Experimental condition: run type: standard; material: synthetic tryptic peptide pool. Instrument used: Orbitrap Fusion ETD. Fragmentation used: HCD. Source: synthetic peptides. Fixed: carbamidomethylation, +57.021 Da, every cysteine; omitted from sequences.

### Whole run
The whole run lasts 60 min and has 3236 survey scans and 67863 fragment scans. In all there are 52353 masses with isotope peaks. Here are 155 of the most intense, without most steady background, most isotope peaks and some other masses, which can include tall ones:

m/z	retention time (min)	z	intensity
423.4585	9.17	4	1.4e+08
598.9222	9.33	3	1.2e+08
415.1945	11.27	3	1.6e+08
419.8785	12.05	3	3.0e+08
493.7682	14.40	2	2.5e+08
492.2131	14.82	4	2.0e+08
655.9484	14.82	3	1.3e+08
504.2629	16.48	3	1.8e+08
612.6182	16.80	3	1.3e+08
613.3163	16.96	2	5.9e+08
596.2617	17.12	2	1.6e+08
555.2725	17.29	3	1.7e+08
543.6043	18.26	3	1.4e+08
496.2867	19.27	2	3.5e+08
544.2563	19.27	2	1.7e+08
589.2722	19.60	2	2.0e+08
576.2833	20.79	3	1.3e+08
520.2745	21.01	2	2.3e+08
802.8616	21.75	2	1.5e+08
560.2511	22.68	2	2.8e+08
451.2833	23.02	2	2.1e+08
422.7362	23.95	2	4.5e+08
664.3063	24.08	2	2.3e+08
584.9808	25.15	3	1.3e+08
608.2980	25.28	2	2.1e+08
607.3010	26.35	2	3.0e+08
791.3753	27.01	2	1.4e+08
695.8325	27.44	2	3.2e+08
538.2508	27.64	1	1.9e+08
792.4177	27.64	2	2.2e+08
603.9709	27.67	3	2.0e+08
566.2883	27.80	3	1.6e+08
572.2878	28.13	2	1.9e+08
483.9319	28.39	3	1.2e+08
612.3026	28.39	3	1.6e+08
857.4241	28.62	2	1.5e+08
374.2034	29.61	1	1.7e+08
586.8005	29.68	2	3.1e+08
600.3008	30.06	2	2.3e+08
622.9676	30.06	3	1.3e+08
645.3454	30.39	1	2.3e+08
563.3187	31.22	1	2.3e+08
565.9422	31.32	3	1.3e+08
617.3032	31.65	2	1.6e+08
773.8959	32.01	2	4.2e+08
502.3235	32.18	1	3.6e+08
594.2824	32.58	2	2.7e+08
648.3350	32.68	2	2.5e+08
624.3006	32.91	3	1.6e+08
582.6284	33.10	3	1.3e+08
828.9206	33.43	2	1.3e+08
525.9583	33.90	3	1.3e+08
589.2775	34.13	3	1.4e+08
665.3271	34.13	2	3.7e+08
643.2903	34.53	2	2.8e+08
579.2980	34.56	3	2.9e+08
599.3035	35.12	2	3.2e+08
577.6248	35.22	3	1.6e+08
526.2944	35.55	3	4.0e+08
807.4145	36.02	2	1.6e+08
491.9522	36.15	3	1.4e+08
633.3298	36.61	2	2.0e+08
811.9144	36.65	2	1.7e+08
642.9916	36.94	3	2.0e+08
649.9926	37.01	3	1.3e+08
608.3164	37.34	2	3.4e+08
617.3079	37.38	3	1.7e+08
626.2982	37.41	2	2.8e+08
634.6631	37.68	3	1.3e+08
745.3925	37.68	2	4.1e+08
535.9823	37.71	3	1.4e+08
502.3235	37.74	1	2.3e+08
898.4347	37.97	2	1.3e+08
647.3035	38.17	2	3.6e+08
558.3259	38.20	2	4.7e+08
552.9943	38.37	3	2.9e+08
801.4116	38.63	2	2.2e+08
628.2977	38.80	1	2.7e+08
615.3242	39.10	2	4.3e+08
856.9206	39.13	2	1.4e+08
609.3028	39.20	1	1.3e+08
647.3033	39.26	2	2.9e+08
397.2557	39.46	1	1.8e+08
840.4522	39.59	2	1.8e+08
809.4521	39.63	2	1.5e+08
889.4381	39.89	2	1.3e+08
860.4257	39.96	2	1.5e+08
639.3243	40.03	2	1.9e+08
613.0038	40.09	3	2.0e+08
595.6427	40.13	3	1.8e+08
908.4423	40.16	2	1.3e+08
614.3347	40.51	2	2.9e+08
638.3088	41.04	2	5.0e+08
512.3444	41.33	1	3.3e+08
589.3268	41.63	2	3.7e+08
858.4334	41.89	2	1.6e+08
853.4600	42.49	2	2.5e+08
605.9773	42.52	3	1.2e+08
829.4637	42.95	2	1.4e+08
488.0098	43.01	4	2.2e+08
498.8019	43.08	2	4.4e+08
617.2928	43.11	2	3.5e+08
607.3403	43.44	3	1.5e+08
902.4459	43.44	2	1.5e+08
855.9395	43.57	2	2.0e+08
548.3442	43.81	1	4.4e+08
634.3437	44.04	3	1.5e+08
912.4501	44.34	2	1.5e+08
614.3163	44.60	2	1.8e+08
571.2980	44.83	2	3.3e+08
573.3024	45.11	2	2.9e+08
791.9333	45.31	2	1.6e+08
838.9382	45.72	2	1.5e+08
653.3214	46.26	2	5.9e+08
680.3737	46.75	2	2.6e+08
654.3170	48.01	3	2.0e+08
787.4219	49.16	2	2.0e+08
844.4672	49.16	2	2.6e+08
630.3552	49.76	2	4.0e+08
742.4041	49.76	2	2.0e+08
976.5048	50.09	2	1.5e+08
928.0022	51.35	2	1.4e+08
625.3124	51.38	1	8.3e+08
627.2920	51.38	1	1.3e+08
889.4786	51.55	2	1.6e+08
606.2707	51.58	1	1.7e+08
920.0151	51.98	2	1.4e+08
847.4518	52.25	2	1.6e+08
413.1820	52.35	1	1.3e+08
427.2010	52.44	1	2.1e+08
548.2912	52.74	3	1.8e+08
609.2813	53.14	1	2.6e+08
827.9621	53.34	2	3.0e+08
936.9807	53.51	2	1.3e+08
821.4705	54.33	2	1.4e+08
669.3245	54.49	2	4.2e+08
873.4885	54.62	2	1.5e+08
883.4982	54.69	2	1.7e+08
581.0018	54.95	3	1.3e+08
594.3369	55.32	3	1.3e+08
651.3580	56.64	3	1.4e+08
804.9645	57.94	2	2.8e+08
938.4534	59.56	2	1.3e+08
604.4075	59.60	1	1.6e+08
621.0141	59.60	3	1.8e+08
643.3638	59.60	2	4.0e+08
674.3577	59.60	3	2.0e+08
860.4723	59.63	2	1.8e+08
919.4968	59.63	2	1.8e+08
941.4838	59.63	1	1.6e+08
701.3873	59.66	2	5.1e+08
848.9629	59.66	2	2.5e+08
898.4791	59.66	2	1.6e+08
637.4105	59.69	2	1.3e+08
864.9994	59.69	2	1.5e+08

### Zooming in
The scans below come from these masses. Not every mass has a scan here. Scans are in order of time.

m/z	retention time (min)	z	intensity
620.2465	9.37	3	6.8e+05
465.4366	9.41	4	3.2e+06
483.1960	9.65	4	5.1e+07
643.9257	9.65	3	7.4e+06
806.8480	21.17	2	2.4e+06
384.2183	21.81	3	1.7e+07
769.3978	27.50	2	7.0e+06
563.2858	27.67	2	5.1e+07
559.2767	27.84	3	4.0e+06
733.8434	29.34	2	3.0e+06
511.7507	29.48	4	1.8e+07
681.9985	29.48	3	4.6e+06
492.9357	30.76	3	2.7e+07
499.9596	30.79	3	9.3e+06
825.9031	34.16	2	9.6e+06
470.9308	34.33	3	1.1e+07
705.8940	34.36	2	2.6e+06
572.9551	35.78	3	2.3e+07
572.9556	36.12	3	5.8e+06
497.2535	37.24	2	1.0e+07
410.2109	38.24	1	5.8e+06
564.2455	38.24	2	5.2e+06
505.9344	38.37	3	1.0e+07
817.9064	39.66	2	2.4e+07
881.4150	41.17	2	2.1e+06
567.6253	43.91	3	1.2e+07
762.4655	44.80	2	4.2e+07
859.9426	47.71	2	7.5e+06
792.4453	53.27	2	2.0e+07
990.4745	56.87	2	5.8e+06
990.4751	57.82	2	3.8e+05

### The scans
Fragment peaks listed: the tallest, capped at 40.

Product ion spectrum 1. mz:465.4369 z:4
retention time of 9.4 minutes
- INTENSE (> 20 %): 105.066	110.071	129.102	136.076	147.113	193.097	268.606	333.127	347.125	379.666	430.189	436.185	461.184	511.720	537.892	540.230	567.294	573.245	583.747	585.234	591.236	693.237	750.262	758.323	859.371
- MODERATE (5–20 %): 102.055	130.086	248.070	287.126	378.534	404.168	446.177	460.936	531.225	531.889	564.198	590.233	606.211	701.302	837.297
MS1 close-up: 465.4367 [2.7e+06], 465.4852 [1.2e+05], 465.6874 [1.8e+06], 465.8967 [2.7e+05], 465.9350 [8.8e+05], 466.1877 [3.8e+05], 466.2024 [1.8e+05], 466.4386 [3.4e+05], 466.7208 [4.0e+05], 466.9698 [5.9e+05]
Matched peaks: 147.11 y(1)+ +K, 436.19 y(3)+ +CE, 573.25 y(4)+ +H, 287.13 y(4)++, 701.30 y(5)+ +Q, 758.32 y(6)+ +G, 379.67 y(6)++, 859.37 y(7)+ +T, 430.19 y(7)++, 511.72 y(8)++ +Y, 540.23 y(9)++ +G, 583.75 y(10)++ +S, 537.89 y(13)+++ +RCE, 591.24 y(14)+++ +C, 248.07 b(2)+ +SC, 404.17 b(3)+ +R, 564.20 b(4)+ +C, 693.24 b(5)+ +E, 347.13 b(5)++, 837.30 b(7)+ +SG, 129.10 y(1)-H2O+, 130.09 y(1)-NH3+, 531.23 y(9)-H2O++, 460.94 precursor-H2O++++, 461.18 precursor-NH3++++, 446.18 internal RCE, 606.21 internal CRCE, 102.06 immonium E, 110.07 immonium H, 136.08 immonium Y
What it could be:
* SCRCESGYTGQHCEK (near certain, 99%)

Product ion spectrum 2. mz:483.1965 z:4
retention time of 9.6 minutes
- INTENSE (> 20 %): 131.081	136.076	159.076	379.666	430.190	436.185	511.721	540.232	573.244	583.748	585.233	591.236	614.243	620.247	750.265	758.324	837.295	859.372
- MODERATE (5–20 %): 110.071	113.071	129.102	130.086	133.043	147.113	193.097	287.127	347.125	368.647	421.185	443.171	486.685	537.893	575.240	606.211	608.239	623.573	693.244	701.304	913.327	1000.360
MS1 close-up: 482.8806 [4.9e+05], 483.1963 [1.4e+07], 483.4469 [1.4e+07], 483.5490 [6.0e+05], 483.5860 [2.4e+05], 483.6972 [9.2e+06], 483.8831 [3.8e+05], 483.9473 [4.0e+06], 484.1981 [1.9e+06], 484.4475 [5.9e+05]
Compared with scan 1, this peptide measures about 71.04 Da heavier. The peaks in common include scan 1's y(6)++, y(7)+, y(7)++, y(8)++, y(9)++, y(10)++, y(13)+++ and y(14)+++.
Matched peaks: 147.11 y(1)+ +K, 436.19 y(3)+ +CE, 573.24 y(4)+ +H, 287.13 y(4)++, 701.30 y(5)+ +Q, 758.32 y(6)+ +G, 379.67 y(6)++, 859.37 y(7)+ +T, 430.19 y(7)++, 511.72 y(8)++ +Y, 540.23 y(9)++ +G, 583.75 y(10)++ +S, 537.89 y(13)+++ +RCE, 591.24 y(14)+++ +C, 620.25 y(15)+++ +S, 159.08 b(2)+ +AS, 129.10 y(1)-H2O+, 130.09 y(1)-NH3+, 421.19 y(7)-H2O++, 575.24 y(10)-NH3++, 131.08 a(2)+, 606.21 internal CRCE, 110.07 immonium H, 133.04 immonium C(cam), 136.08 immonium Y
What it could be:
* ASCRCESGYTGQHCEK (near certain, 99%)

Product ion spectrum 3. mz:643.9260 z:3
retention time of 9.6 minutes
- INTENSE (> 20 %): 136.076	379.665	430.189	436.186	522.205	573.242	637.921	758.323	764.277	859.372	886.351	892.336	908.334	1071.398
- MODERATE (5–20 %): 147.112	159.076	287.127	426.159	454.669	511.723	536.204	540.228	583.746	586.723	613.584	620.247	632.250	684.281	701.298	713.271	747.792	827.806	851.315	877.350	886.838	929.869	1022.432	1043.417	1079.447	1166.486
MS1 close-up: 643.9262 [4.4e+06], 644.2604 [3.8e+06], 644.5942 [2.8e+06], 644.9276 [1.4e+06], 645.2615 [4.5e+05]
The same neutral mass as scan 2, at another charge and at about the same time. Shared peaks include that scan's y(6)+, y(6)++, y(7)+, y(7)++, y(8)++, y(9)++, y(10)++ and y(15)+++.
Matched peaks: 147.11 y(1)+ +K, 436.19 y(3)+ +CE, 573.24 y(4)+ +H, 287.13 y(4)++, 701.30 y(5)+ +Q, 758.32 y(6)+ +G, 379.67 y(6)++, 859.37 y(7)+ +T, 430.19 y(7)++, 1022.43 y(8)+ +Y, 511.72 y(8)++, 1079.45 y(9)+ +G, 540.23 y(9)++, 1166.49 y(10)+ +S, 583.75 y(10)++, 886.35 y(14)++, 929.87 y(15)++ +S, 620.25 y(15)+++, 159.08 b(2)+ +AS, 764.28 b(6)+, 851.32 b(7)+ +S, 426.16 b(7)++, 908.33 b(8)+ +G, 454.67 b(8)++, 1071.40 b(9)+ +Y, 536.20 b(9)++, 586.72 b(10)++ +T, 747.79 b(13)++ +GQH, 827.81 b(14)++ +C, 892.34 b(15)++ +E, 684.28 y(5)-NH3+, 877.35 y(14)-H2O++, 637.92 precursor-H2O+++, 136.08 immonium Y, 886.84 y(14)++ isotope
What it could be:
* ASCRCESGYTGQHCEK (near certain, 99%)

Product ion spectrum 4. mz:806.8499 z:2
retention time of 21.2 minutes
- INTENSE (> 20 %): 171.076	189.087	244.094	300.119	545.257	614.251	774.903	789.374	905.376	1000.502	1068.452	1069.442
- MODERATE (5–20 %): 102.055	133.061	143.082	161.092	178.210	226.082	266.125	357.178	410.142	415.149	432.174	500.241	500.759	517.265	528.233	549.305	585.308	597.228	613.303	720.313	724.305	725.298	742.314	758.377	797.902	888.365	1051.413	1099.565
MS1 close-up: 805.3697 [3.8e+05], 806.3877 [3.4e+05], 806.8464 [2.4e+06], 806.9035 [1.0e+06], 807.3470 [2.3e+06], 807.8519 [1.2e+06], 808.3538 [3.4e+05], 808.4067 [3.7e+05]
Matched peaks: 133.06 y(1)+ +N, 614.25 y(5)+, 742.31 y(6)+ +Q, 905.38 y(7)+ +Y, 1068.45 y(8)+ +Y, 189.09 b(2)+ +ST, 432.17 b(4)+ +EN, 545.26 b(5)+ +L, 244.09 y(2)-H2O+, 597.23 y(5)-NH3+, 724.31 y(6)-H2O+, 1051.41 y(8)-NH3+, 171.08 b(2)-H2O+, 300.12 b(3)-H2O+, 415.15 b(4)-NH3+, 528.23 b(5)-NH3+, 161.09 a(2)+, 517.27 a(5)+, 266.13 internal QH, 357.18 internal ENL, 102.06 immonium E, 1069.44 y(8)+ isotope
What it could be:
* STENLYYQHQSEN (near certain, 99%)

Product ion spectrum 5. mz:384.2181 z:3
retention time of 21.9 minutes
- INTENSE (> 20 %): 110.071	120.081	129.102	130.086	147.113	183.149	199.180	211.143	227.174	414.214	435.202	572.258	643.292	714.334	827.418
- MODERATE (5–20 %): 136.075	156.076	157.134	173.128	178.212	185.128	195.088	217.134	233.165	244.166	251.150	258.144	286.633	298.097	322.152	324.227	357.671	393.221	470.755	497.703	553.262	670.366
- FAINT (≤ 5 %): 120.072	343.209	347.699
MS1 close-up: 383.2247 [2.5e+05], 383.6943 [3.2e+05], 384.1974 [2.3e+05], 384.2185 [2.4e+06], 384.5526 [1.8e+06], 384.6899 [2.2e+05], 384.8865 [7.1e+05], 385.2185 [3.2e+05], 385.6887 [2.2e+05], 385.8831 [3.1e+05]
Matched peaks: 147.11 y(1)+ +K, 435.20 y(3)+ +CQ, 572.26 y(4)+ +H, 286.63 y(4)++, 643.29 y(5)+ +A, 322.15 y(5)++, 714.33 y(6)+ +A, 357.67 y(6)++, 827.42 y(7)+ +L, 414.21 y(7)++, 470.76 y(8)++ +I, 211.14 b(2)+ +PI, 324.23 b(3)+ +I, 129.10 y(1)-H2O+, 130.09 y(1)-NH3+, 258.14 y(2)-NH3+, 183.15 a(2)+, 157.13 internal LA-CO, 185.13 internal LA, 199.18 internal II-CO, 227.17 internal II, 298.10 internal HC, 393.22 internal LAAH, 110.07 immonium H
What it could be:
* PIILAAHCQK (near certain, 99%)

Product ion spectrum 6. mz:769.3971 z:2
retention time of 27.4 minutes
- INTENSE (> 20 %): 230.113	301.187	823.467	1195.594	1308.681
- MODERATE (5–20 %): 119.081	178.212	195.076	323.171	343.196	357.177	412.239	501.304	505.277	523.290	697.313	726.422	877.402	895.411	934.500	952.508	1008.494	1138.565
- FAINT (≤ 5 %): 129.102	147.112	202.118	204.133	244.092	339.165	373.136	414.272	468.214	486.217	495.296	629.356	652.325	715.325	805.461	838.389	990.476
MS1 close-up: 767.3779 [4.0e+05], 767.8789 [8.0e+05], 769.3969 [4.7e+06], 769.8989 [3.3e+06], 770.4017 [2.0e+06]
Matched peaks: 147.11 y(1)+ +K, 204.13 y(2)+ +G, 301.19 y(3)+ +P, 414.27 y(4)+ +L, 501.30 y(5)+ +S, 629.36 y(7)+ +GA, 726.42 y(8)+ +P, 823.47 y(9)+ +P, 412.24 y(9)++, 952.51 y(10)+ +E, 1138.57 y(12)+ +GE, 1195.59 y(13)+ +G, 1308.68 y(14)+ +L, 230.11 b(2)+ +TQ, 343.20 b(3)+ +L, 715.33 b(7)+, 129.10 y(1)-H2O+, 805.46 y(9)-H2O+, 934.50 y(10)-H2O+, 697.31 b(7)-H2O+, 202.12 a(2)+, 244.09 internal GGE, 323.17 internal PPGA, 357.18 internal LGGE, 373.14 internal GGEE, 523.29 internal PPGASL
What it could be:
* TQLGGEEPPGASLPGK (near certain, 99%)

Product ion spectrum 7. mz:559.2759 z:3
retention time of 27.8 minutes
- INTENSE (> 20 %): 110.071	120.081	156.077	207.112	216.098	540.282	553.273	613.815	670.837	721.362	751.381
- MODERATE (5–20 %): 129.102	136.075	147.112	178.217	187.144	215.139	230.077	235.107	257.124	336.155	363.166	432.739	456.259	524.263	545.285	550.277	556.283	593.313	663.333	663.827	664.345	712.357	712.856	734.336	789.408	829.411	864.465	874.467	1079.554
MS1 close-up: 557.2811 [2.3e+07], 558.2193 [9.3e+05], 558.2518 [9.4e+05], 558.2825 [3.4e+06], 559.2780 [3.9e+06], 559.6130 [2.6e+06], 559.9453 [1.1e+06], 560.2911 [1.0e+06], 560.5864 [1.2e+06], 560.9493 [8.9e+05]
Matched peaks: 156.08 y(1)+ +H, 257.12 y(2)+ +T, 456.26 y(4)+ +AK, 593.31 y(5)+ +H, 664.35 y(6)+ +A, 751.38 y(7)+ +S, 864.47 y(8)+ +L, 432.74 y(8)++, 1079.55 y(10)+ +SQ, 540.28 y(10)++, 613.82 y(11)++ +F, 670.84 y(12)++ +N, 721.36 y(13)++ +T, 235.11 b(2)+ +SF, 336.16 b(3)+ +T, 712.36 y(13)-H2O++, 207.11 a(2)+, 553.27 precursor-H2O+++, 216.10 internal TN, 363.17 internal FTN, 110.07 immonium H, 120.08 immonium F, 712.86 y(13)-H2O++ isotope
What it could be:
* SFTNFSQLSAHAKTH (near certain, 99%)

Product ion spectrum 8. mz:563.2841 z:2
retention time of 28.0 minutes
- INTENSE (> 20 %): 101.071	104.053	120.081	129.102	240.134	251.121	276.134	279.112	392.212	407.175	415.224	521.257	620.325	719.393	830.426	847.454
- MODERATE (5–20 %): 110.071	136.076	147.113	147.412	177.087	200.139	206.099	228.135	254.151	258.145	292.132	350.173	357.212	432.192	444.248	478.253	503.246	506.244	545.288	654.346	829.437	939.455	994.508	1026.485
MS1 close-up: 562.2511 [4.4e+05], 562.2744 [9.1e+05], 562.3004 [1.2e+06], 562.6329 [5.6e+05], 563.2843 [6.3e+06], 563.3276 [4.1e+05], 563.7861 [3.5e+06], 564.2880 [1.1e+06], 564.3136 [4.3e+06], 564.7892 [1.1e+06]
Matched peaks: 177.09 y(2)+ +TG, 392.21 y(4)+ +KS, 521.26 y(5)+ +E, 620.33 y(6)+ +V, 719.39 y(7)+ +V, 847.45 y(8)+ +Q, 279.11 b(2)+ +MF, 407.18 b(3)+ +Q, 506.24 b(4)+ +V, 503.25 y(5)-H2O+, 829.44 y(8)-H2O+, 830.43 y(8)-NH3+, 415.22 y(8)-H2O++, 251.12 a(2)+, 478.25 a(4)+, 200.14 internal QV-CO, 228.14 internal QV, 240.13 internal EK-H2O, 258.15 internal EK, 276.13 internal FQ, 357.21 internal VEK, 444.25 internal VEKS, 101.07 immonium Q, 104.05 immonium M, 120.08 immonium F
What it could be:
* MFQVVEKSTG (near certain, 99%)

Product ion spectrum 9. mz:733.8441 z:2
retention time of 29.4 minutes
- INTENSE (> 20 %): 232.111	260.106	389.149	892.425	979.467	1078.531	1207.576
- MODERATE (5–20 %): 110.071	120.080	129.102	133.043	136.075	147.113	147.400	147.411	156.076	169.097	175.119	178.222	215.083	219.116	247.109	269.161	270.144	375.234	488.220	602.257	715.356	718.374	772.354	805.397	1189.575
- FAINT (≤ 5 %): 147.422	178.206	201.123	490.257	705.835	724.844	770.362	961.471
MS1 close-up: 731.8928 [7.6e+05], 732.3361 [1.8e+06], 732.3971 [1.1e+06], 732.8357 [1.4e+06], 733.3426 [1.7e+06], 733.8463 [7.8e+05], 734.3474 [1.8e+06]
Matched peaks: 175.12 y(1)+ +R, 375.23 y(3)+ +SL, 490.26 y(4)+ +D, 718.37 y(6)+ +EV, 805.40 y(7)+ +S, 892.43 y(8)+ +S, 979.47 y(9)+ +S, 1078.53 y(10)+ +V, 1207.58 y(11)+ +E, 260.11 b(2)+ +VC, 389.15 b(3)+ +E, 488.22 b(4)+ +V, 961.47 y(9)-H2O+, 1189.58 y(11)-H2O+, 232.11 a(2)+, 724.84 precursor-H2O++, 201.12 internal SL, 133.04 immonium C(cam)
What it could be:
* VCEVSSSEVDSLR (toss-up, 50%)
* VECVSSSEVDSLR (long shot, 25%)
* anything else (long shot, 25%)
The order of two neighbouring residues is in doubt.

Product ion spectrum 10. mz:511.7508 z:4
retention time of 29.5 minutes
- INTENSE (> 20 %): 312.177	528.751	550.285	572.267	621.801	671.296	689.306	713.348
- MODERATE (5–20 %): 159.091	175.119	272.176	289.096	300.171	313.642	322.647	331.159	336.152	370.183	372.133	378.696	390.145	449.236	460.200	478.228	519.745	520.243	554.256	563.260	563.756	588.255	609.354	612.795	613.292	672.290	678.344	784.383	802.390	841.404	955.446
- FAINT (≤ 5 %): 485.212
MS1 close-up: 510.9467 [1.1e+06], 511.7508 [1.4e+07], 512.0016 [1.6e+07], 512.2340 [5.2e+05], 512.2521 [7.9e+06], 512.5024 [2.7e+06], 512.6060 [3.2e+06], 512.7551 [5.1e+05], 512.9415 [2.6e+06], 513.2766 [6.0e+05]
Matched peaks: 175.12 y(1)+ +R, 312.18 y(2)+ +H, 449.24 y(3)+ +H, 550.29 y(4)+ +T, 713.35 y(5)+ +Y, 841.40 y(6)+ +Q, 955.45 y(7)+ +N, 478.23 y(7)++, 528.75 y(8)++ +T, 572.27 y(9)++ +S, 621.80 y(10)++ +V, 678.34 y(11)++ +I, 300.17 b(2)+ +WI, 460.20 b(3)+ +C, 588.26 b(4)+ +Q, 689.31 b(5)+ +T, 802.39 b(6)+ +I, 519.75 y(8)-H2O++, 520.24 y(8)-NH3++, 563.26 y(9)-H2O++, 563.76 y(9)-NH3++, 612.80 y(10)-H2O++, 613.29 y(10)-NH3++, 671.30 b(5)-H2O+, 784.38 b(6)-H2O+, 272.18 a(2)+, 289.10 internal CQ, 372.13 internal CQT-H2O, 390.15 internal CQT, 159.09 immonium W, 672.29 b(5)-H2O+ isotope
What it could be:
* WICQTIVSTNQYTHHR (near certain, 99%)

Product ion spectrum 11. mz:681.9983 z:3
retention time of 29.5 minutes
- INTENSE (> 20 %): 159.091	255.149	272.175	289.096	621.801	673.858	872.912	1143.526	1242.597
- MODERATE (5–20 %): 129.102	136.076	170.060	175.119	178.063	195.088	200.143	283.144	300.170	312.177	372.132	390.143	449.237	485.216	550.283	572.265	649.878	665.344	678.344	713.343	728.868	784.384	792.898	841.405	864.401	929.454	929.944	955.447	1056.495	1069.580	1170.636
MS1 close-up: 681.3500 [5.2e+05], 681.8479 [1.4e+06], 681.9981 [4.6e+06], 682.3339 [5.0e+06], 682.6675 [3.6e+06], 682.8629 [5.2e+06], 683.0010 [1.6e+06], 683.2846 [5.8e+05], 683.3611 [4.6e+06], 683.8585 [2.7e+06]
Same neutral mass as scan 10, in a different charge state and at about the same time. Shared peaks include scan 10's y(3)+, y(4)+, y(5)+, y(6)+, y(7)+, y(9)++, y(10)++ and y(11)++.
Matched peaks: 175.12 y(1)+ +R, 312.18 y(2)+ +H, 449.24 y(3)+ +H, 550.28 y(4)+ +T, 713.34 y(5)+ +Y, 841.41 y(6)+ +Q, 955.45 y(7)+ +N, 1056.50 y(8)+ +T, 1143.53 y(9)+ +S, 572.27 y(9)++, 1242.60 y(10)+ +V, 621.80 y(10)++, 678.34 y(11)++ +I, 728.87 y(12)++ +T, 792.90 y(13)++ +Q, 872.91 y(14)++ +C, 929.45 y(15)++ +I, 300.17 b(2)+ +WI, 864.40 y(14)-NH3++, 784.38 b(6)-H2O+, 272.18 a(2)+, 289.10 internal CQ, 372.13 internal CQT-H2O, 390.14 internal CQT, 136.08 immonium Y, 159.09 immonium W, 929.94 y(15)++ isotope
What it could be:
* WICQTIVSTNQYTHHR (near certain, 99%)

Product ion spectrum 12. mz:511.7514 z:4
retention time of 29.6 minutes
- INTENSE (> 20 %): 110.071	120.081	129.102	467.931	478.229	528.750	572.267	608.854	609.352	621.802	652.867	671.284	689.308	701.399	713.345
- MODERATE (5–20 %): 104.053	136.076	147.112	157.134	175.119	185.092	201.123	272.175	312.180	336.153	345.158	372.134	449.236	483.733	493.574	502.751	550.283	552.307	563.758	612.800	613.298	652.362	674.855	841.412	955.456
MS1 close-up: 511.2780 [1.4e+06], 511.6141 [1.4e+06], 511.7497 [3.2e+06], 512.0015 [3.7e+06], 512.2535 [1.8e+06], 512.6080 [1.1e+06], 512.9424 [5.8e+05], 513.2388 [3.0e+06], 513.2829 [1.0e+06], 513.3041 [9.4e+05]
Same precursor as scan 10 and at about the same time. Recurring here: that scan's y(4)+, y(5)+, y(6)+, y(7)+, y(7)++, y(8)++, y(9)++ and y(10)++.
Matched peaks: 175.12 y(1)+ +R, 312.18 y(2)+ +H, 449.24 y(3)+ +H, 550.28 y(4)+ +T, 713.35 y(5)+ +Y, 841.41 y(6)+ +Q, 955.46 y(7)+ +N, 478.23 y(7)++, 528.75 y(8)++ +T, 572.27 y(9)++ +S, 621.80 y(10)++ +V, 689.31 b(5)+, 563.76 y(9)-NH3++, 612.80 y(10)-H2O++, 272.18 a(2)+, 110.07 immonium H, 136.08 immonium Y, 613.30 y(10)-H2O++ isotope
What it could be:
* WICQTIVSTNQYTHHR (near certain, 99%)

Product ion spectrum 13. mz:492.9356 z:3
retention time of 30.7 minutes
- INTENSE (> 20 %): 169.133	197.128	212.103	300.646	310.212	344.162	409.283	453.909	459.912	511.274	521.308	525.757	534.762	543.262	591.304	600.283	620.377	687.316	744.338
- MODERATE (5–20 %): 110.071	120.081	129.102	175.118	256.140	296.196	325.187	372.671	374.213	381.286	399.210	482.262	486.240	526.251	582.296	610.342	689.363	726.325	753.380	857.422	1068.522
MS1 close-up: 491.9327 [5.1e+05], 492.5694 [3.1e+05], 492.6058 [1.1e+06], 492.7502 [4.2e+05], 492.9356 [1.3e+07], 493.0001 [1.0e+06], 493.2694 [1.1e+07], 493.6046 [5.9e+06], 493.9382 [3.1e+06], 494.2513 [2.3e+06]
Matched peaks: 175.12 y(1)+ +R, 399.21 y(3)+ +SH, 486.24 y(4)+ +S, 543.26 y(5)+ +G, 600.28 y(6)+ +G, 300.65 y(6)++, 687.32 y(7)+ +S, 344.16 y(7)++, 744.34 y(8)+ +G, 372.67 y(8)++, 857.42 y(9)+ +I, 1068.52 y(11)+ +PN, 534.76 y(11)++, 591.30 y(12)++ +L, 689.36 y(14)++ +PV, 459.91 y(14)+++, 197.13 b(2)+ +VP, 296.20 b(3)+ +V, 409.28 b(4)+ +L, 620.38 b(6)+ +PN, 726.33 y(8)-H2O+, 525.76 y(11)-H2O++, 169.13 a(2)+, 381.29 a(4)+, 212.10 internal PN, 310.21 internal PVL, 325.19 internal LPN, 521.31 internal PVLPN, 110.07 immonium H, 526.25 y(11)-H2O++ isotope
What it could be:
* VPVLPNIGSGGSSHR (near certain, 99%)

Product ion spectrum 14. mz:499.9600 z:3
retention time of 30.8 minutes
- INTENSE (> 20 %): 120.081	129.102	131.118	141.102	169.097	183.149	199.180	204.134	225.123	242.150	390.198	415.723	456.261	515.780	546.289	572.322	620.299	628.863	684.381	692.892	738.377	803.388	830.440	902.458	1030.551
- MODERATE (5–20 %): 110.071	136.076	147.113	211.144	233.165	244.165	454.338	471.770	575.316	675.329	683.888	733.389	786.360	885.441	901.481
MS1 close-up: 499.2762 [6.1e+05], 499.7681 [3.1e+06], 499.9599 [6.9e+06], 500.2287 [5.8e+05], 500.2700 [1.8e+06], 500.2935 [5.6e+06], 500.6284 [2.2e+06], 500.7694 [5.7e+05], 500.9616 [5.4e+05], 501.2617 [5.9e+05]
Matched peaks: 147.11 y(1)+ +K, 204.13 y(2)+ +G, 390.20 y(4)+ +GE, 546.29 y(6)+ +GV, 675.33 y(7)+ +E, 803.39 y(8)+ +Q, 902.46 y(9)+ +V, 1030.55 y(10)+ +K, 515.78 y(10)++, 572.32 y(11)++ +I, 628.86 y(12)++ +L, 692.89 y(13)++ +Q, 242.15 b(2)+ +LQ, 129.10 y(1)-H2O+, 786.36 y(8)-NH3+, 683.89 y(13)-H2O++, 684.38 y(13)-NH3++, 225.12 b(2)-NH3+, 454.34 internal LIKV
What it could be:
* LQLIKVQEGVGEGK (near certain, 99%)

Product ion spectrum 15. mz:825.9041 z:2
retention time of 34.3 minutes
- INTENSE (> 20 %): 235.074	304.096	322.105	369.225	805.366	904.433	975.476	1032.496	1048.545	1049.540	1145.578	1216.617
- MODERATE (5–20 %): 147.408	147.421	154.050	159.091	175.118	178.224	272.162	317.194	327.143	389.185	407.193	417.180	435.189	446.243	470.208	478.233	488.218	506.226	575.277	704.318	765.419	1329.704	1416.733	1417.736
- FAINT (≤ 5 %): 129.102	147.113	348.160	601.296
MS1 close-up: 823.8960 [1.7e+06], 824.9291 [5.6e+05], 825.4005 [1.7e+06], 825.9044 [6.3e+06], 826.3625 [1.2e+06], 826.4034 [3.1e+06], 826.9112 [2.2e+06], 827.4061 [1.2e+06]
Matched peaks: 175.12 y(1)+ +R, 317.19 y(3)+ +AA, 575.28 y(5)+ +EE, 704.32 y(6)+ +E, 805.37 y(7)+ +T, 904.43 y(8)+ +V, 975.48 y(9)+ +A, 1032.50 y(10)+ +G, 1145.58 y(11)+ +L, 1216.62 y(12)+ +A, 1329.70 y(13)+ +L, 1416.73 y(14)+ +S, 235.07 b(2)+ +SM(ox), 322.11 b(3)+ +S, 435.19 b(4)+ +L, 506.23 b(5)+ +A, 304.10 b(3)-H2O+, 417.18 b(4)-H2O+, 488.22 b(5)-H2O+, 601.30 b(6)-H2O+, 407.19 a(4)+, 478.23 a(5)+, 272.16 internal SLA, 348.16 internal M(ox)SL, 1417.74 y(14)+ isotope
What it could be:
* SM(ox)SLALGAVTEEEAAR (near certain, 99%)

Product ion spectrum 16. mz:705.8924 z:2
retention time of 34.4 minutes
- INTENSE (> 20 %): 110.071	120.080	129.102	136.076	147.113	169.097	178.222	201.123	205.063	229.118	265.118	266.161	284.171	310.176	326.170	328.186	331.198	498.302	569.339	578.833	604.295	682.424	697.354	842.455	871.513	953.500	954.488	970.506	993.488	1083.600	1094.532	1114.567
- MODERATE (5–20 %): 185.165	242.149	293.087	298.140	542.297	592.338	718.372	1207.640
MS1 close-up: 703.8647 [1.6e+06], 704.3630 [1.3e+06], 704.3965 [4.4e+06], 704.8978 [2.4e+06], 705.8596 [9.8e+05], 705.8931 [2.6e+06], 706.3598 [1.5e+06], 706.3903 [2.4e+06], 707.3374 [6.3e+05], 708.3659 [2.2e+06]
Matched peaks: 147.11 y(1)+ +K, 284.17 y(2)+ +H, 498.30 y(4)+ +TI, 682.42 y(6)+ +IA, 970.51 y(8)+ +QC, 1083.60 y(9)+ +L, 542.30 y(9)++, 229.12 b(2)+ +EV, 328.19 b(3)+ +V, 569.34 b(5)+ +LQ, 842.46 b(7)+ +CI, 129.10 y(1)-H2O+, 266.16 y(2)-H2O+, 953.50 y(8)-NH3+, 310.18 b(3)-H2O+, 201.12 a(2)+, 242.15 internal LQ, 110.07 immonium H, 954.49 y(8)-NH3+ isotope
What it could be:
* EVVLQCIATIHK (near certain, 99%)

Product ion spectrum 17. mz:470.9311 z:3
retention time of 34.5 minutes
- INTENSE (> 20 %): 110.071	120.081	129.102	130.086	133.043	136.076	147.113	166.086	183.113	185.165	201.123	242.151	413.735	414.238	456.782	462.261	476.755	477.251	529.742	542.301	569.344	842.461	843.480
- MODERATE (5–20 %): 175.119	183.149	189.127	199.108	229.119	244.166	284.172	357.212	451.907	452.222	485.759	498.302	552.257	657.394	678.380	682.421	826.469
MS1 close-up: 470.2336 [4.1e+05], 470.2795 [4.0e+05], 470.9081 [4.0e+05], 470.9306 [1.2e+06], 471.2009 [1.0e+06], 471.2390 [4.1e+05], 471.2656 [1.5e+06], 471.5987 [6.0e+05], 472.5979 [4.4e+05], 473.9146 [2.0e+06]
The same neutral mass as scan 16, at another charge and at about the same time. The peaks in common include that scan's b(2)+, b(7)+, y(1)+, y(2)+, y(4)+, y(6)+ and y(9)++.
Matched peaks: 147.11 y(1)+ +K, 284.17 y(2)+ +H, 498.30 y(4)+ +TI, 682.42 y(6)+ +IA, 485.76 y(8)++ +QC, 542.30 y(9)++ +L, 229.12 b(2)+ +EV, 842.46 b(7)+, 129.10 y(1)-H2O+, 130.09 y(1)-NH3+, 476.76 y(8)-H2O++, 477.25 y(8)-NH3++, 201.12 a(2)+, 110.07 immonium H, 133.04 immonium C(cam)
What it could be:
* EVVLQCIATIHK (near certain, 99%)

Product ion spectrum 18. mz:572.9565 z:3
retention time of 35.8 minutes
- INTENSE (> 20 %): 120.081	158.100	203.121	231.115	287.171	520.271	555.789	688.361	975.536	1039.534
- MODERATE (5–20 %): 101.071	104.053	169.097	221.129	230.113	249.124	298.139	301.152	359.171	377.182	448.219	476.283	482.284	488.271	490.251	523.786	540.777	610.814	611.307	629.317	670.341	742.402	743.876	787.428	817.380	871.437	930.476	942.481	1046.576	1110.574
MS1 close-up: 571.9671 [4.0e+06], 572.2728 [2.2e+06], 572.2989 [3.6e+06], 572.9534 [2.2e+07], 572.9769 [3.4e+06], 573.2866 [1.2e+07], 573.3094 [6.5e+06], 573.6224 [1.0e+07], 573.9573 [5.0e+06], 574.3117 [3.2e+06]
Matched peaks: 482.28 y(4)+, 629.32 y(5)+ +M(ox), 742.40 y(6)+ +I, 871.44 y(7)+ +E, 942.48 y(8)+ +A, 1039.53 y(9)+ +P, 520.27 y(9)++, 1110.57 y(10)+ +A, 555.79 y(10)++, 670.34 y(12)++ +TQ, 743.88 y(13)++ +F, 231.12 b(2)+ +MV, 975.54 y(9)-CH4SO+, 488.27 y(9)-CH4SO++, 1046.58 y(10)-CH4SO+, 523.79 y(10)-CH4SO++, 610.81 y(11)-H2O++, 611.31 y(11)-NH3++, 203.12 a(2)+, 169.10 internal AP, 221.13 internal FT-CO, 230.11 internal TQ, 249.12 internal FT, 298.14 internal PAE, 301.15 internal TQA, 359.17 internal FTQ-H2O, 377.18 internal FTQ, 448.22 internal FTQA, 101.07 immonium Q, 104.05 immonium M, 120.08 immonium F
What it could be:
* MVFTQAPAEIM(ox)GHLR (near certain, 99%)

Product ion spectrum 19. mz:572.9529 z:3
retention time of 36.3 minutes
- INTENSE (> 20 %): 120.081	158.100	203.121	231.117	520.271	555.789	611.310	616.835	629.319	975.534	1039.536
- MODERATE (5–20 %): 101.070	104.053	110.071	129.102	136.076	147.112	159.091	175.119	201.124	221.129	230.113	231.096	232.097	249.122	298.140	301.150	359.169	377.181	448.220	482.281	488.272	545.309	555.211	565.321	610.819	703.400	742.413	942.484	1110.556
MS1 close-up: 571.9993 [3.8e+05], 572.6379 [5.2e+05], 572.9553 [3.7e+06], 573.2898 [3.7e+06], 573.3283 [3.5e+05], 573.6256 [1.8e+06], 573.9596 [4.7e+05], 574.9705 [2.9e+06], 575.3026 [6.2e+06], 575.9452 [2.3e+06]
The same precursor as scan 18 and at about the same time. The peaks in common include scan 18's b(2)+, y(4)+, y(5)+, y(6)+, y(8)+, y(9)+, y(9)++ and y(10)++.
Matched peaks: 175.12 y(1)+ +R, 482.28 y(4)+ +GHL, 629.32 y(5)+ +M(ox), 742.41 y(6)+ +I, 942.48 y(8)+ +AE, 1039.54 y(9)+ +P, 520.27 y(9)++, 555.79 y(10)++ +A, 231.12 b(2)+ +MV, 565.32 y(5)-CH4SO+, 975.53 y(9)-CH4SO+, 488.27 y(9)-CH4SO++, 610.82 y(11)-H2O++, 611.31 y(11)-NH3++, 203.12 a(2)+, 221.13 internal FT-CO, 230.11 internal TQ, 249.12 internal FT, 298.14 internal PAE, 301.15 internal TQA, 359.17 internal FTQ-H2O, 377.18 internal FTQ, 448.22 internal FTQA, 101.07 immonium Q, 104.05 immonium M, 110.07 immonium H, 120.08 immonium F
What it could be:
* MVFTQAPAEIM(ox)GHLR (very likely, 90%)

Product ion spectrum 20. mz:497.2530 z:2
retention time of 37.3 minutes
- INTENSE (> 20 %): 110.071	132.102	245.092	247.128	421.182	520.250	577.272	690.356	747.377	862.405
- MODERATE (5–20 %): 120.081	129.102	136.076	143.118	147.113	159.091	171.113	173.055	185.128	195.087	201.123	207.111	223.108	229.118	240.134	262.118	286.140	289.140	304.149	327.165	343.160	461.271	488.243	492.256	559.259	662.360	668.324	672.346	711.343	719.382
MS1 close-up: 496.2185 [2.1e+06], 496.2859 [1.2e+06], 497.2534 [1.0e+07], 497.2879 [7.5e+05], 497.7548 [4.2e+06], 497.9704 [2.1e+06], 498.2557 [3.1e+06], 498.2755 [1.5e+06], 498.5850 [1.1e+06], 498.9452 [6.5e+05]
Matched peaks: 132.10 y(1)+ +L, 247.13 y(2)+ +D, 304.15 y(3)+ +G, 195.09 b(2)+ +HG, 421.18 b(4)+ +PE, 520.25 b(5)+ +V, 577.27 b(6)+ +G, 289.14 b(6)++, 690.36 b(7)+ +L, 747.38 b(8)+ +G, 862.41 b(9)+ +D, 229.12 y(2)-H2O+, 286.14 y(3)-H2O+, 559.26 b(6)-H2O+, 672.35 b(7)-H2O+, 492.26 a(5)+, 662.36 a(7)+, 719.38 a(8)+, 488.24 precursor-H2O++, 143.12 internal GL-CO, 171.11 internal GL, 173.06 internal GD, 343.16 internal GLGD, 110.07 immonium H
What it could be:
* HGPEVGLGDL (near certain, 99%)

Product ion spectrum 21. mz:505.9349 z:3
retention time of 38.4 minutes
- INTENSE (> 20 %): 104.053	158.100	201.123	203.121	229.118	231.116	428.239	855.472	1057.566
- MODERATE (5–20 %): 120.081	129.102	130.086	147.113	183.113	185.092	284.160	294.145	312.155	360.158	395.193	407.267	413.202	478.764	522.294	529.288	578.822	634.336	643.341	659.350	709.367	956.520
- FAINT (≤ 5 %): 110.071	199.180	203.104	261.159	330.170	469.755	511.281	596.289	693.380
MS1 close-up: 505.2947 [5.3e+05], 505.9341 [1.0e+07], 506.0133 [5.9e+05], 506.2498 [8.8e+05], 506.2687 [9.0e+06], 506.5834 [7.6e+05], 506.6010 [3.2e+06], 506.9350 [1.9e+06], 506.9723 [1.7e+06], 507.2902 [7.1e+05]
Matched peaks: 147.11 y(1)+ +K, 407.27 y(3)+ +FL, 522.29 y(4)+ +D, 659.35 y(5)+ +H, 855.47 y(7)+ +PV, 428.24 y(7)++, 956.52 y(8)+ +T, 478.76 y(8)++, 1057.57 y(9)+ +T, 529.29 y(9)++, 578.82 y(10)++ +V, 643.34 y(11)++ +E, 231.12 b(2)+ +MV, 360.16 b(3)+ +E, 129.10 y(1)-H2O+, 130.09 y(1)-NH3+, 469.76 y(8)-H2O++, 634.34 y(11)-H2O++, 203.12 a(2)+, 183.11 internal VT-H2O, 185.09 internal TT-H2O, 201.12 internal VT, 203.10 internal TT, 229.12 internal VE, 261.16 internal FL, 312.16 internal EVT-H2O, 330.17 internal EVT, 596.29 internal PVHDF, 709.37 internal PVHDFL, 104.05 immonium M, 110.07 immonium H, 120.08 immonium F
What it could be:
* MVEVTTPVHDFLK (near certain, 99%)

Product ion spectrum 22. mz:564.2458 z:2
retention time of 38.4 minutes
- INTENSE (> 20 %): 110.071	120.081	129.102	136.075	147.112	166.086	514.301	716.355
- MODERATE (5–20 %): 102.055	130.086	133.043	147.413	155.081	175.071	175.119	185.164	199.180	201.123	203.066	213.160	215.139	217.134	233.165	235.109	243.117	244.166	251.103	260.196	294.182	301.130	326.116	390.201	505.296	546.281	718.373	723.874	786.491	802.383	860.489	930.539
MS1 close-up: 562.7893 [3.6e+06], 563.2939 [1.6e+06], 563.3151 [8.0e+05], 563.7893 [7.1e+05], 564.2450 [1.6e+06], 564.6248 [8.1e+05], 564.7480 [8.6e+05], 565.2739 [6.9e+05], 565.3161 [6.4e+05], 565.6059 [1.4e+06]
Matched peaks: 166.09 y(1)+ +F, 326.12 y(2)+ +C, 203.07 b(2)+ +DS, 802.38 b(7)+, 175.07 a(2)+, 110.07 immonium H, 120.08 immonium F, 133.04 immonium C(cam), 136.08 immonium Y
What it could be:
* DSVYHLSCF (likely, 70%)
* anything else (long shot, 30%)

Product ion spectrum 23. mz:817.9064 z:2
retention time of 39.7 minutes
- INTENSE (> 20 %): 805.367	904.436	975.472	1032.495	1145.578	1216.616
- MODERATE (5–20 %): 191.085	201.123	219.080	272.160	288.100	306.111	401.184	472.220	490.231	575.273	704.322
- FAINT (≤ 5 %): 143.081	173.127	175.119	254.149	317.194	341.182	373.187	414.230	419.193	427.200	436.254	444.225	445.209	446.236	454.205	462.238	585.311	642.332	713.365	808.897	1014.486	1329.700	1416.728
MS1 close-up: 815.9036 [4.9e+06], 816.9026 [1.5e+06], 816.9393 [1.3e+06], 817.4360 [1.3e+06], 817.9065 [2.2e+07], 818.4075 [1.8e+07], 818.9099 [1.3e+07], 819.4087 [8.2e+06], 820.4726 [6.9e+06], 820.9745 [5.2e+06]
Against scan 15, the neutral mass is about 16.00 Da lighter. Shared peaks include that scan's y(7)+, y(8)+, y(9)+, y(10)+, y(11)+, y(12)+, y(13)+ and y(14)+. Shifted by that mass: scan 15's b(2)+ to 219.08, b(3)+ to 306.11, b(4)+ to 419.19, b(5)+ to 490.23.
Matched peaks: 175.12 y(1)+ +R, 317.19 y(3)+ +AA, 446.24 y(4)+ +E, 575.27 y(5)+ +E, 704.32 y(6)+ +E, 805.37 y(7)+ +T, 904.44 y(8)+ +V, 975.47 y(9)+ +A, 1032.50 y(10)+ +G, 1145.58 y(11)+ +L, 1216.62 y(12)+ +A, 1329.70 y(13)+ +L, 1416.73 y(14)+ +S, 219.08 b(2)+ +SM, 306.11 b(3)+ +S, 419.19 b(4)+ +L, 490.23 b(5)+ +A, 1014.49 y(10)-H2O+, 288.10 b(3)-H2O+, 401.18 b(4)-H2O+, 472.22 b(5)-H2O+, 585.31 b(6)-H2O+, 642.33 b(7)-H2O+, 713.37 b(8)-H2O+, 191.09 a(2)+, 462.24 a(5)+, 808.90 precursor-H2O++, 143.08 internal AA, 173.13 internal SL-CO, 201.12 internal SL, 254.15 internal SLA-H2O, 272.16 internal SLA
What it could be:
* SMSLALGAVTEEEAAR (near certain, 99%)

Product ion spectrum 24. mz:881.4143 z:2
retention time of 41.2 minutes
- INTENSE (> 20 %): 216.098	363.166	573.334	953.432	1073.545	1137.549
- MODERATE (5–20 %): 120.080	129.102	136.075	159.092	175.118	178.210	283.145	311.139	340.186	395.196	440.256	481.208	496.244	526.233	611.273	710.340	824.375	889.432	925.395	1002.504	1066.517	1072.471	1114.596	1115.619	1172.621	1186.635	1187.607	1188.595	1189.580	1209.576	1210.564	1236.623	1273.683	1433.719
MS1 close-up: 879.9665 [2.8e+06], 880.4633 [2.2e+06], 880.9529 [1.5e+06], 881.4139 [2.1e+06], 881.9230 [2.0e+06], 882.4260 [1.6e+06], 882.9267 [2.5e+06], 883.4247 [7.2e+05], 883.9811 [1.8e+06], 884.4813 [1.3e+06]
Matched peaks: 395.20 y(3)+ +TM(ox)K, 496.24 y(4)+ +T, 611.27 y(5)+ +D, 710.34 y(6)+ +V, 824.38 y(7)+ +N, 953.43 y(8)+ +E, 1066.52 y(9)+ +L, 1137.55 y(10)+ +A, 1236.62 y(11)+ +V, 216.10 b(2)+ +TN, 363.17 b(3)+ +F, 526.23 b(4)+ +Y, 129.10 y(1)-H2O+, 889.43 y(8)-CH4SO+, 1002.50 y(9)-CH4SO+, 1073.55 y(10)-CH4SO+, 1172.62 y(11)-CH4SO+, 283.15 internal FY-CO, 311.14 internal FY, 120.08 immonium F, 136.08 immonium Y
What it could be:
* TNFYVALENVDTTM(ox)K (very likely, 90%)

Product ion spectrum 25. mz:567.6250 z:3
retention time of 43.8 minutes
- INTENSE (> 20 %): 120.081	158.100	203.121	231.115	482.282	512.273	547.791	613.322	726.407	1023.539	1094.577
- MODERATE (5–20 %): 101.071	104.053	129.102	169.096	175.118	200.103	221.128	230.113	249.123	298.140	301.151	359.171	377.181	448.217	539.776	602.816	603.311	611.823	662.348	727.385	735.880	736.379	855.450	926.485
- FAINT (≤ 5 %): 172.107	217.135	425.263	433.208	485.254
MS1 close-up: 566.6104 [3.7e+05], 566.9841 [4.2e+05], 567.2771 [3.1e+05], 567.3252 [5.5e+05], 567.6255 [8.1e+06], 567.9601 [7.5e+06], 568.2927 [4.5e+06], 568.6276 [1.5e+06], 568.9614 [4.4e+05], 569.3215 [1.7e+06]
Against scan 19, this peptide measures about 15.98 Da lighter. Shared peaks include that scan's b(2)+, y(1)+ and y(4)+. Moved by the same mass, divided by the ion's charge: that scan's y(5)+ to 613.32, y(8)+ to 926.49, y(9)+ to 1023.54, y(9)++ to 512.27, y(10)++ to 547.79.
Matched peaks: 175.12 y(1)+ +R, 425.26 y(3)+ +HL, 482.28 y(4)+ +G, 613.32 y(5)+ +M, 726.41 y(6)+ +I, 855.45 y(7)+ +E, 926.49 y(8)+ +A, 1023.54 y(9)+ +P, 512.27 y(9)++, 1094.58 y(10)+ +A, 547.79 y(10)++, 611.82 y(11)++ +Q, 662.35 y(12)++ +T, 735.88 y(13)++ +F, 231.12 b(2)+ +MV, 602.82 y(11)-H2O++, 603.31 y(11)-NH3++, 203.12 a(2)+, 169.10 internal AP, 172.11 internal QA-CO, 200.10 internal QA, 221.13 internal FT-CO, 230.11 internal TQ, 249.12 internal FT, 298.14 internal PAE, 301.15 internal TQA, 359.17 internal FTQ-H2O, 377.18 internal FTQ, 448.22 internal FTQA, 101.07 immonium Q, 104.05 immonium M, 120.08 immonium F, 736.38 y(13)++ isotope
What it could be:
* MVFTQAPAEIMGHLR (near certain, 99%)

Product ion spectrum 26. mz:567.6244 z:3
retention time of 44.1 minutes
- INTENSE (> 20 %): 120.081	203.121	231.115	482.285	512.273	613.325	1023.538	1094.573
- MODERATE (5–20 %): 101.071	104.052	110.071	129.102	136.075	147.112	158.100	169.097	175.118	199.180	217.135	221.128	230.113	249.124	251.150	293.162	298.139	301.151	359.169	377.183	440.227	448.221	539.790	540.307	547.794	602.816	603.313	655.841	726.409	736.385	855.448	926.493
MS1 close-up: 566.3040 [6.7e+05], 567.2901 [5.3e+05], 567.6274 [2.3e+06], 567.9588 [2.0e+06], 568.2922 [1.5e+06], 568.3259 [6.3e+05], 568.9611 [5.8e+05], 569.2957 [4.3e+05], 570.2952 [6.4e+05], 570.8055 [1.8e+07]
Same precursor as scan 25 and at about the same time. The peaks in common include scan 25's y(5)+, y(6)+, y(7)+, y(8)+, y(9)+, y(9)++, y(10)+ and y(10)++.
Matched peaks: 175.12 y(1)+ +R, 482.29 y(4)+ +GHL, 613.33 y(5)+ +M, 726.41 y(6)+ +I, 855.45 y(7)+ +E, 926.49 y(8)+ +A, 1023.54 y(9)+ +P, 512.27 y(9)++, 1094.57 y(10)+ +A, 547.79 y(10)++, 231.12 b(2)+ +MV, 602.82 y(11)-H2O++, 603.31 y(11)-NH3++, 203.12 a(2)+, 169.10 internal AP, 221.13 internal FT-CO, 230.11 internal TQ, 249.12 internal FT, 251.15 internal HL, 298.14 internal PAE, 301.15 internal TQA, 359.17 internal FTQ-H2O, 377.18 internal FTQ, 448.22 internal FTQA, 101.07 immonium Q, 104.05 immonium M, 110.07 immonium H, 120.08 immonium F
What it could be:
* MVFTQAPAEIMGHLR (near certain, 99%)

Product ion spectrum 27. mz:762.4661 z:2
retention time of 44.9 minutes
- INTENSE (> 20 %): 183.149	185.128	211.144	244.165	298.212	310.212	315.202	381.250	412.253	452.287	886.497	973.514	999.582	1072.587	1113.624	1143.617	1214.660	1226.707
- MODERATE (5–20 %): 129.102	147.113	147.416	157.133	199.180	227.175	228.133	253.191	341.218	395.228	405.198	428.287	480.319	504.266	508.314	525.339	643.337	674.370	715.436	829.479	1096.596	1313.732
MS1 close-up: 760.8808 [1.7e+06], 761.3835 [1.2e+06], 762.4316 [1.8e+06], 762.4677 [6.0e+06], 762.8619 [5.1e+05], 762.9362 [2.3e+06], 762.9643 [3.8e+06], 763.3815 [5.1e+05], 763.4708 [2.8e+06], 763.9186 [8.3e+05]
Matched peaks: 147.11 y(1)+ +K, 244.17 y(2)+ +P, 315.20 y(3)+ +A, 428.29 y(4)+ +I, 715.44 y(7)+ +STV, 829.48 y(8)+ +N, 886.50 y(9)+ +G, 999.58 y(10)+ +L, 1113.62 y(11)+ +N, 1226.71 y(12)+ +I, 185.13 b(2)+ +LA, 298.21 b(3)+ +I, 525.34 b(5)+ +IN, 129.10 y(1)-H2O+, 508.31 b(5)-NH3+, 157.13 a(2)+, 199.18 internal II-CO, 227.18 internal II, 228.13 internal IN, 341.22 internal IIN, 381.25 internal VIAP, 412.25 internal AIIN
What it could be:
* LAIINLGNSTVIAPK (toss-up, 45%)
* LALINLGNSTVIAPK (toss-up, 45%)
I/L variants: identical fragment masses.

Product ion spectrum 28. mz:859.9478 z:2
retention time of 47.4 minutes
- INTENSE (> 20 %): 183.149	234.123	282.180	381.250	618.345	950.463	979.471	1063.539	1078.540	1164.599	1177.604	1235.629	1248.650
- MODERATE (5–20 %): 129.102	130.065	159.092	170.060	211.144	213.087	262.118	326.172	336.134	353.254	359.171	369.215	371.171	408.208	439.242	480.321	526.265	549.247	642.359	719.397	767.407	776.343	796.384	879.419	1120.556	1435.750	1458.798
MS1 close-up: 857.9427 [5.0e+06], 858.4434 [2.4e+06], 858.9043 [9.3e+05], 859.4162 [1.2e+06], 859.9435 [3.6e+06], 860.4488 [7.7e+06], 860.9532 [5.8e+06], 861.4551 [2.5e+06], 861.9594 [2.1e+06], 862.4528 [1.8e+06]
Matched peaks: 408.21 y(4)+, 618.35 y(6)+ +PI, 719.40 y(7)+ +T, 879.42 y(8)+ +C, 950.46 y(9)+ +A, 1063.54 y(10)+ +L, 1164.60 y(11)+ +T, 1235.63 y(12)+ +A, 1435.75 y(14)+ +SL, 371.17 b(3)+ +WPS, 129.10 y(1)-H2O+, 369.22 internal PSLA, 159.09 immonium W
What it could be:
* WPSLATLACTPISSSK (very likely, 90%)

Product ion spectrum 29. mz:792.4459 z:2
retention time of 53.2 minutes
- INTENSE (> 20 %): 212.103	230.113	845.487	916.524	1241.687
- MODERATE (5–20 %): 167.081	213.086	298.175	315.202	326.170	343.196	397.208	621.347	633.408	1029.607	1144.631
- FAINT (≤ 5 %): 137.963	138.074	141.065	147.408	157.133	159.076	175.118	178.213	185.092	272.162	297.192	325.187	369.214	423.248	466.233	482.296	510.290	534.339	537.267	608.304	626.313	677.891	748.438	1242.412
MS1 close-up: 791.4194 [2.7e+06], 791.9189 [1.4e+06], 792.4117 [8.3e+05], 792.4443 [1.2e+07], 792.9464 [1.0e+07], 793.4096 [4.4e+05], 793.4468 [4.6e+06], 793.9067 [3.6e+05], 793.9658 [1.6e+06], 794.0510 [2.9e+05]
Matched peaks: 175.12 y(1)+ +R, 534.34 y(4)+ +FVL, 633.41 y(5)+ +V, 748.44 y(6)+ +D, 845.49 y(7)+ +P, 423.25 y(7)++, 916.52 y(8)+ +A, 1029.61 y(9)+ +L, 1144.63 y(10)+ +D, 1241.69 y(11)+ +P, 621.35 y(11)++, 677.89 y(12)++ +L, 159.08 b(2)+ +AS, 230.11 b(3)+ +A, 343.20 b(4)+ +L, 141.07 b(2)-H2O+, 212.10 b(3)-H2O+, 325.19 b(4)-H2O+, 537.27 b(6)-H2O+, 315.20 a(4)+, 185.09 internal PD-CO, 213.09 internal PD, 272.16 internal SAL, 326.17 internal LPD, 369.21 internal SALP, 397.21 internal ALPD
What it could be:
* ASALPDLAPDVFVLR (near certain, 99%)

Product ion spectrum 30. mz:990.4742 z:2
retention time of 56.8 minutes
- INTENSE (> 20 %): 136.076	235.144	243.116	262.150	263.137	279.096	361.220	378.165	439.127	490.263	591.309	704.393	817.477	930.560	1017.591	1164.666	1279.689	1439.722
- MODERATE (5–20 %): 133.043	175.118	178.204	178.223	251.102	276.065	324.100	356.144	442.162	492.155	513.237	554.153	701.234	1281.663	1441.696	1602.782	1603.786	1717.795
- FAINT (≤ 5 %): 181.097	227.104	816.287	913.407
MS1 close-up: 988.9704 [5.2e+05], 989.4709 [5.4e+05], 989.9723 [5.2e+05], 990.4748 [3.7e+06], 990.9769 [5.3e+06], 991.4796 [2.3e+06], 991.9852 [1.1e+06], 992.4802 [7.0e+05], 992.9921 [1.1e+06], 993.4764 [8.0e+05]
Matched peaks: 175.12 y(1)+ +R, 262.15 y(2)+ +S, 361.22 y(3)+ +V, 490.26 y(4)+ +E, 591.31 y(5)+ +T, 704.39 y(6)+ +L, 817.48 y(7)+ +L, 930.56 y(8)+ +L, 1017.59 y(9)+ +S, 1164.67 y(10)+ +F, 1279.69 y(11)+ +D, 1439.72 y(12)+ +C, 1602.78 y(13)+ +Y, 1717.80 y(14)+ +D, 263.14 b(2)+ +VY, 378.17 b(3)+ +D, 816.29 b(6)+ +YCD, 235.14 a(2)+, 251.10 internal YD-CO, 276.07 internal CD, 279.10 internal YD, 324.10 internal YC, 439.13 internal DYC, 442.16 internal YDY, 554.15 internal DYCD, 133.04 immonium C(cam), 136.08 immonium Y, 1603.79 y(13)+ isotope
What it could be:
* VYDYCDFSLLLTEVSR (near certain, 99%)

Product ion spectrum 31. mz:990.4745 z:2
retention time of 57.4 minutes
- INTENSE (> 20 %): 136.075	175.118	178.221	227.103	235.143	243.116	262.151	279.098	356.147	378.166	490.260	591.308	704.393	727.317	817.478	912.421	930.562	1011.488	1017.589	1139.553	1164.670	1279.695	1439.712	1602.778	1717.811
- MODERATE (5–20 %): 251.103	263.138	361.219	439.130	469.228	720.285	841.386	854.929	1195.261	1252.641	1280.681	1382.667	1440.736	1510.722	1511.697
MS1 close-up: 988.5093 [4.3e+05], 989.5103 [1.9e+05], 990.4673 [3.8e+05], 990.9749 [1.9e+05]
Same precursor as scan 30. Shared peaks include that scan's y(7)+, y(8)+, y(9)+, y(10)+, y(11)+, y(12)+, y(13)+ and y(14)+.
Matched peaks: 175.12 y(1)+ +R, 262.15 y(2)+ +S, 361.22 y(3)+ +V, 490.26 y(4)+ +E, 591.31 y(5)+ +T, 704.39 y(6)+ +L, 817.48 y(7)+ +L, 930.56 y(8)+ +L, 1017.59 y(9)+ +S, 1164.67 y(10)+ +F, 1279.70 y(11)+ +D, 1439.71 y(12)+ +C, 1602.78 y(13)+ +Y, 1717.81 y(14)+ +D, 263.14 b(2)+ +VY, 378.17 b(3)+ +D, 235.14 a(2)+, 251.10 internal YD-CO, 279.10 internal YD, 439.13 internal DYC, 136.08 immonium Y, 1280.68 y(11)+ isotope, 1440.74 y(12)+ isotope
What it could be:
* VYDYCDFSLLLTEVSR (near certain, 99%)

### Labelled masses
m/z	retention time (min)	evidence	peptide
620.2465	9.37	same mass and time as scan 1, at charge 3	SCRCESGYTGQHCEK
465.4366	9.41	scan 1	SCRCESGYTGQHCEK
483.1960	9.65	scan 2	ASCRCESGYTGQHCEK
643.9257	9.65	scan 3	ASCRCESGYTGQHCEK
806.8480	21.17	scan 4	STENLYYQHQSEN
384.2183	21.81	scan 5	PIILAAHCQK
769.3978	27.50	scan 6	TQLGGEEPPGASLPGK
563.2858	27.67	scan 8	MFQVVEKSTG
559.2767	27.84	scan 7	SFTNFSQLSAHAKTH
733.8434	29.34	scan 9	VCEVSSSEVDSLR (only a guess)
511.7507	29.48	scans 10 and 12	WICQTIVSTNQYTHHR
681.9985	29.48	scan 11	WICQTIVSTNQYTHHR
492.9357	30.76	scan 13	VPVLPNIGSGGSSHR
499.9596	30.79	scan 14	LQLIKVQEGVGEGK
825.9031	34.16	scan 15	SM(ox)SLALGAVTEEEAAR
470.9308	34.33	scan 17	EVVLQCIATIHK
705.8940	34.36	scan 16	EVVLQCIATIHK
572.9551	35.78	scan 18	MVFTQAPAEIM(ox)GHLR
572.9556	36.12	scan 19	MVFTQAPAEIM(ox)GHLR
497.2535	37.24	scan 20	HGPEVGLGDL
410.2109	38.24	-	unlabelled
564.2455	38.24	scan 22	DSVYHLSCF (uncertain)
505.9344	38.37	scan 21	MVEVTTPVHDFLK
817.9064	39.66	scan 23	SMSLALGAVTEEEAAR
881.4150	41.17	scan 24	TNFYVALENVDTTM(ox)K
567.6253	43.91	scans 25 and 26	MVFTQAPAEIMGHLR
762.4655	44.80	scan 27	LAIINLGNSTVIAPK (I or L uncertain)
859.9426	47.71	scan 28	WPSLATLACTPISSSK
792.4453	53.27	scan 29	ASALPDLAPDVFVLR
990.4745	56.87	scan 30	VYDYCDFSLLLTEVSR
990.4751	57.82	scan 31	VYDYCDFSLLLTEVSR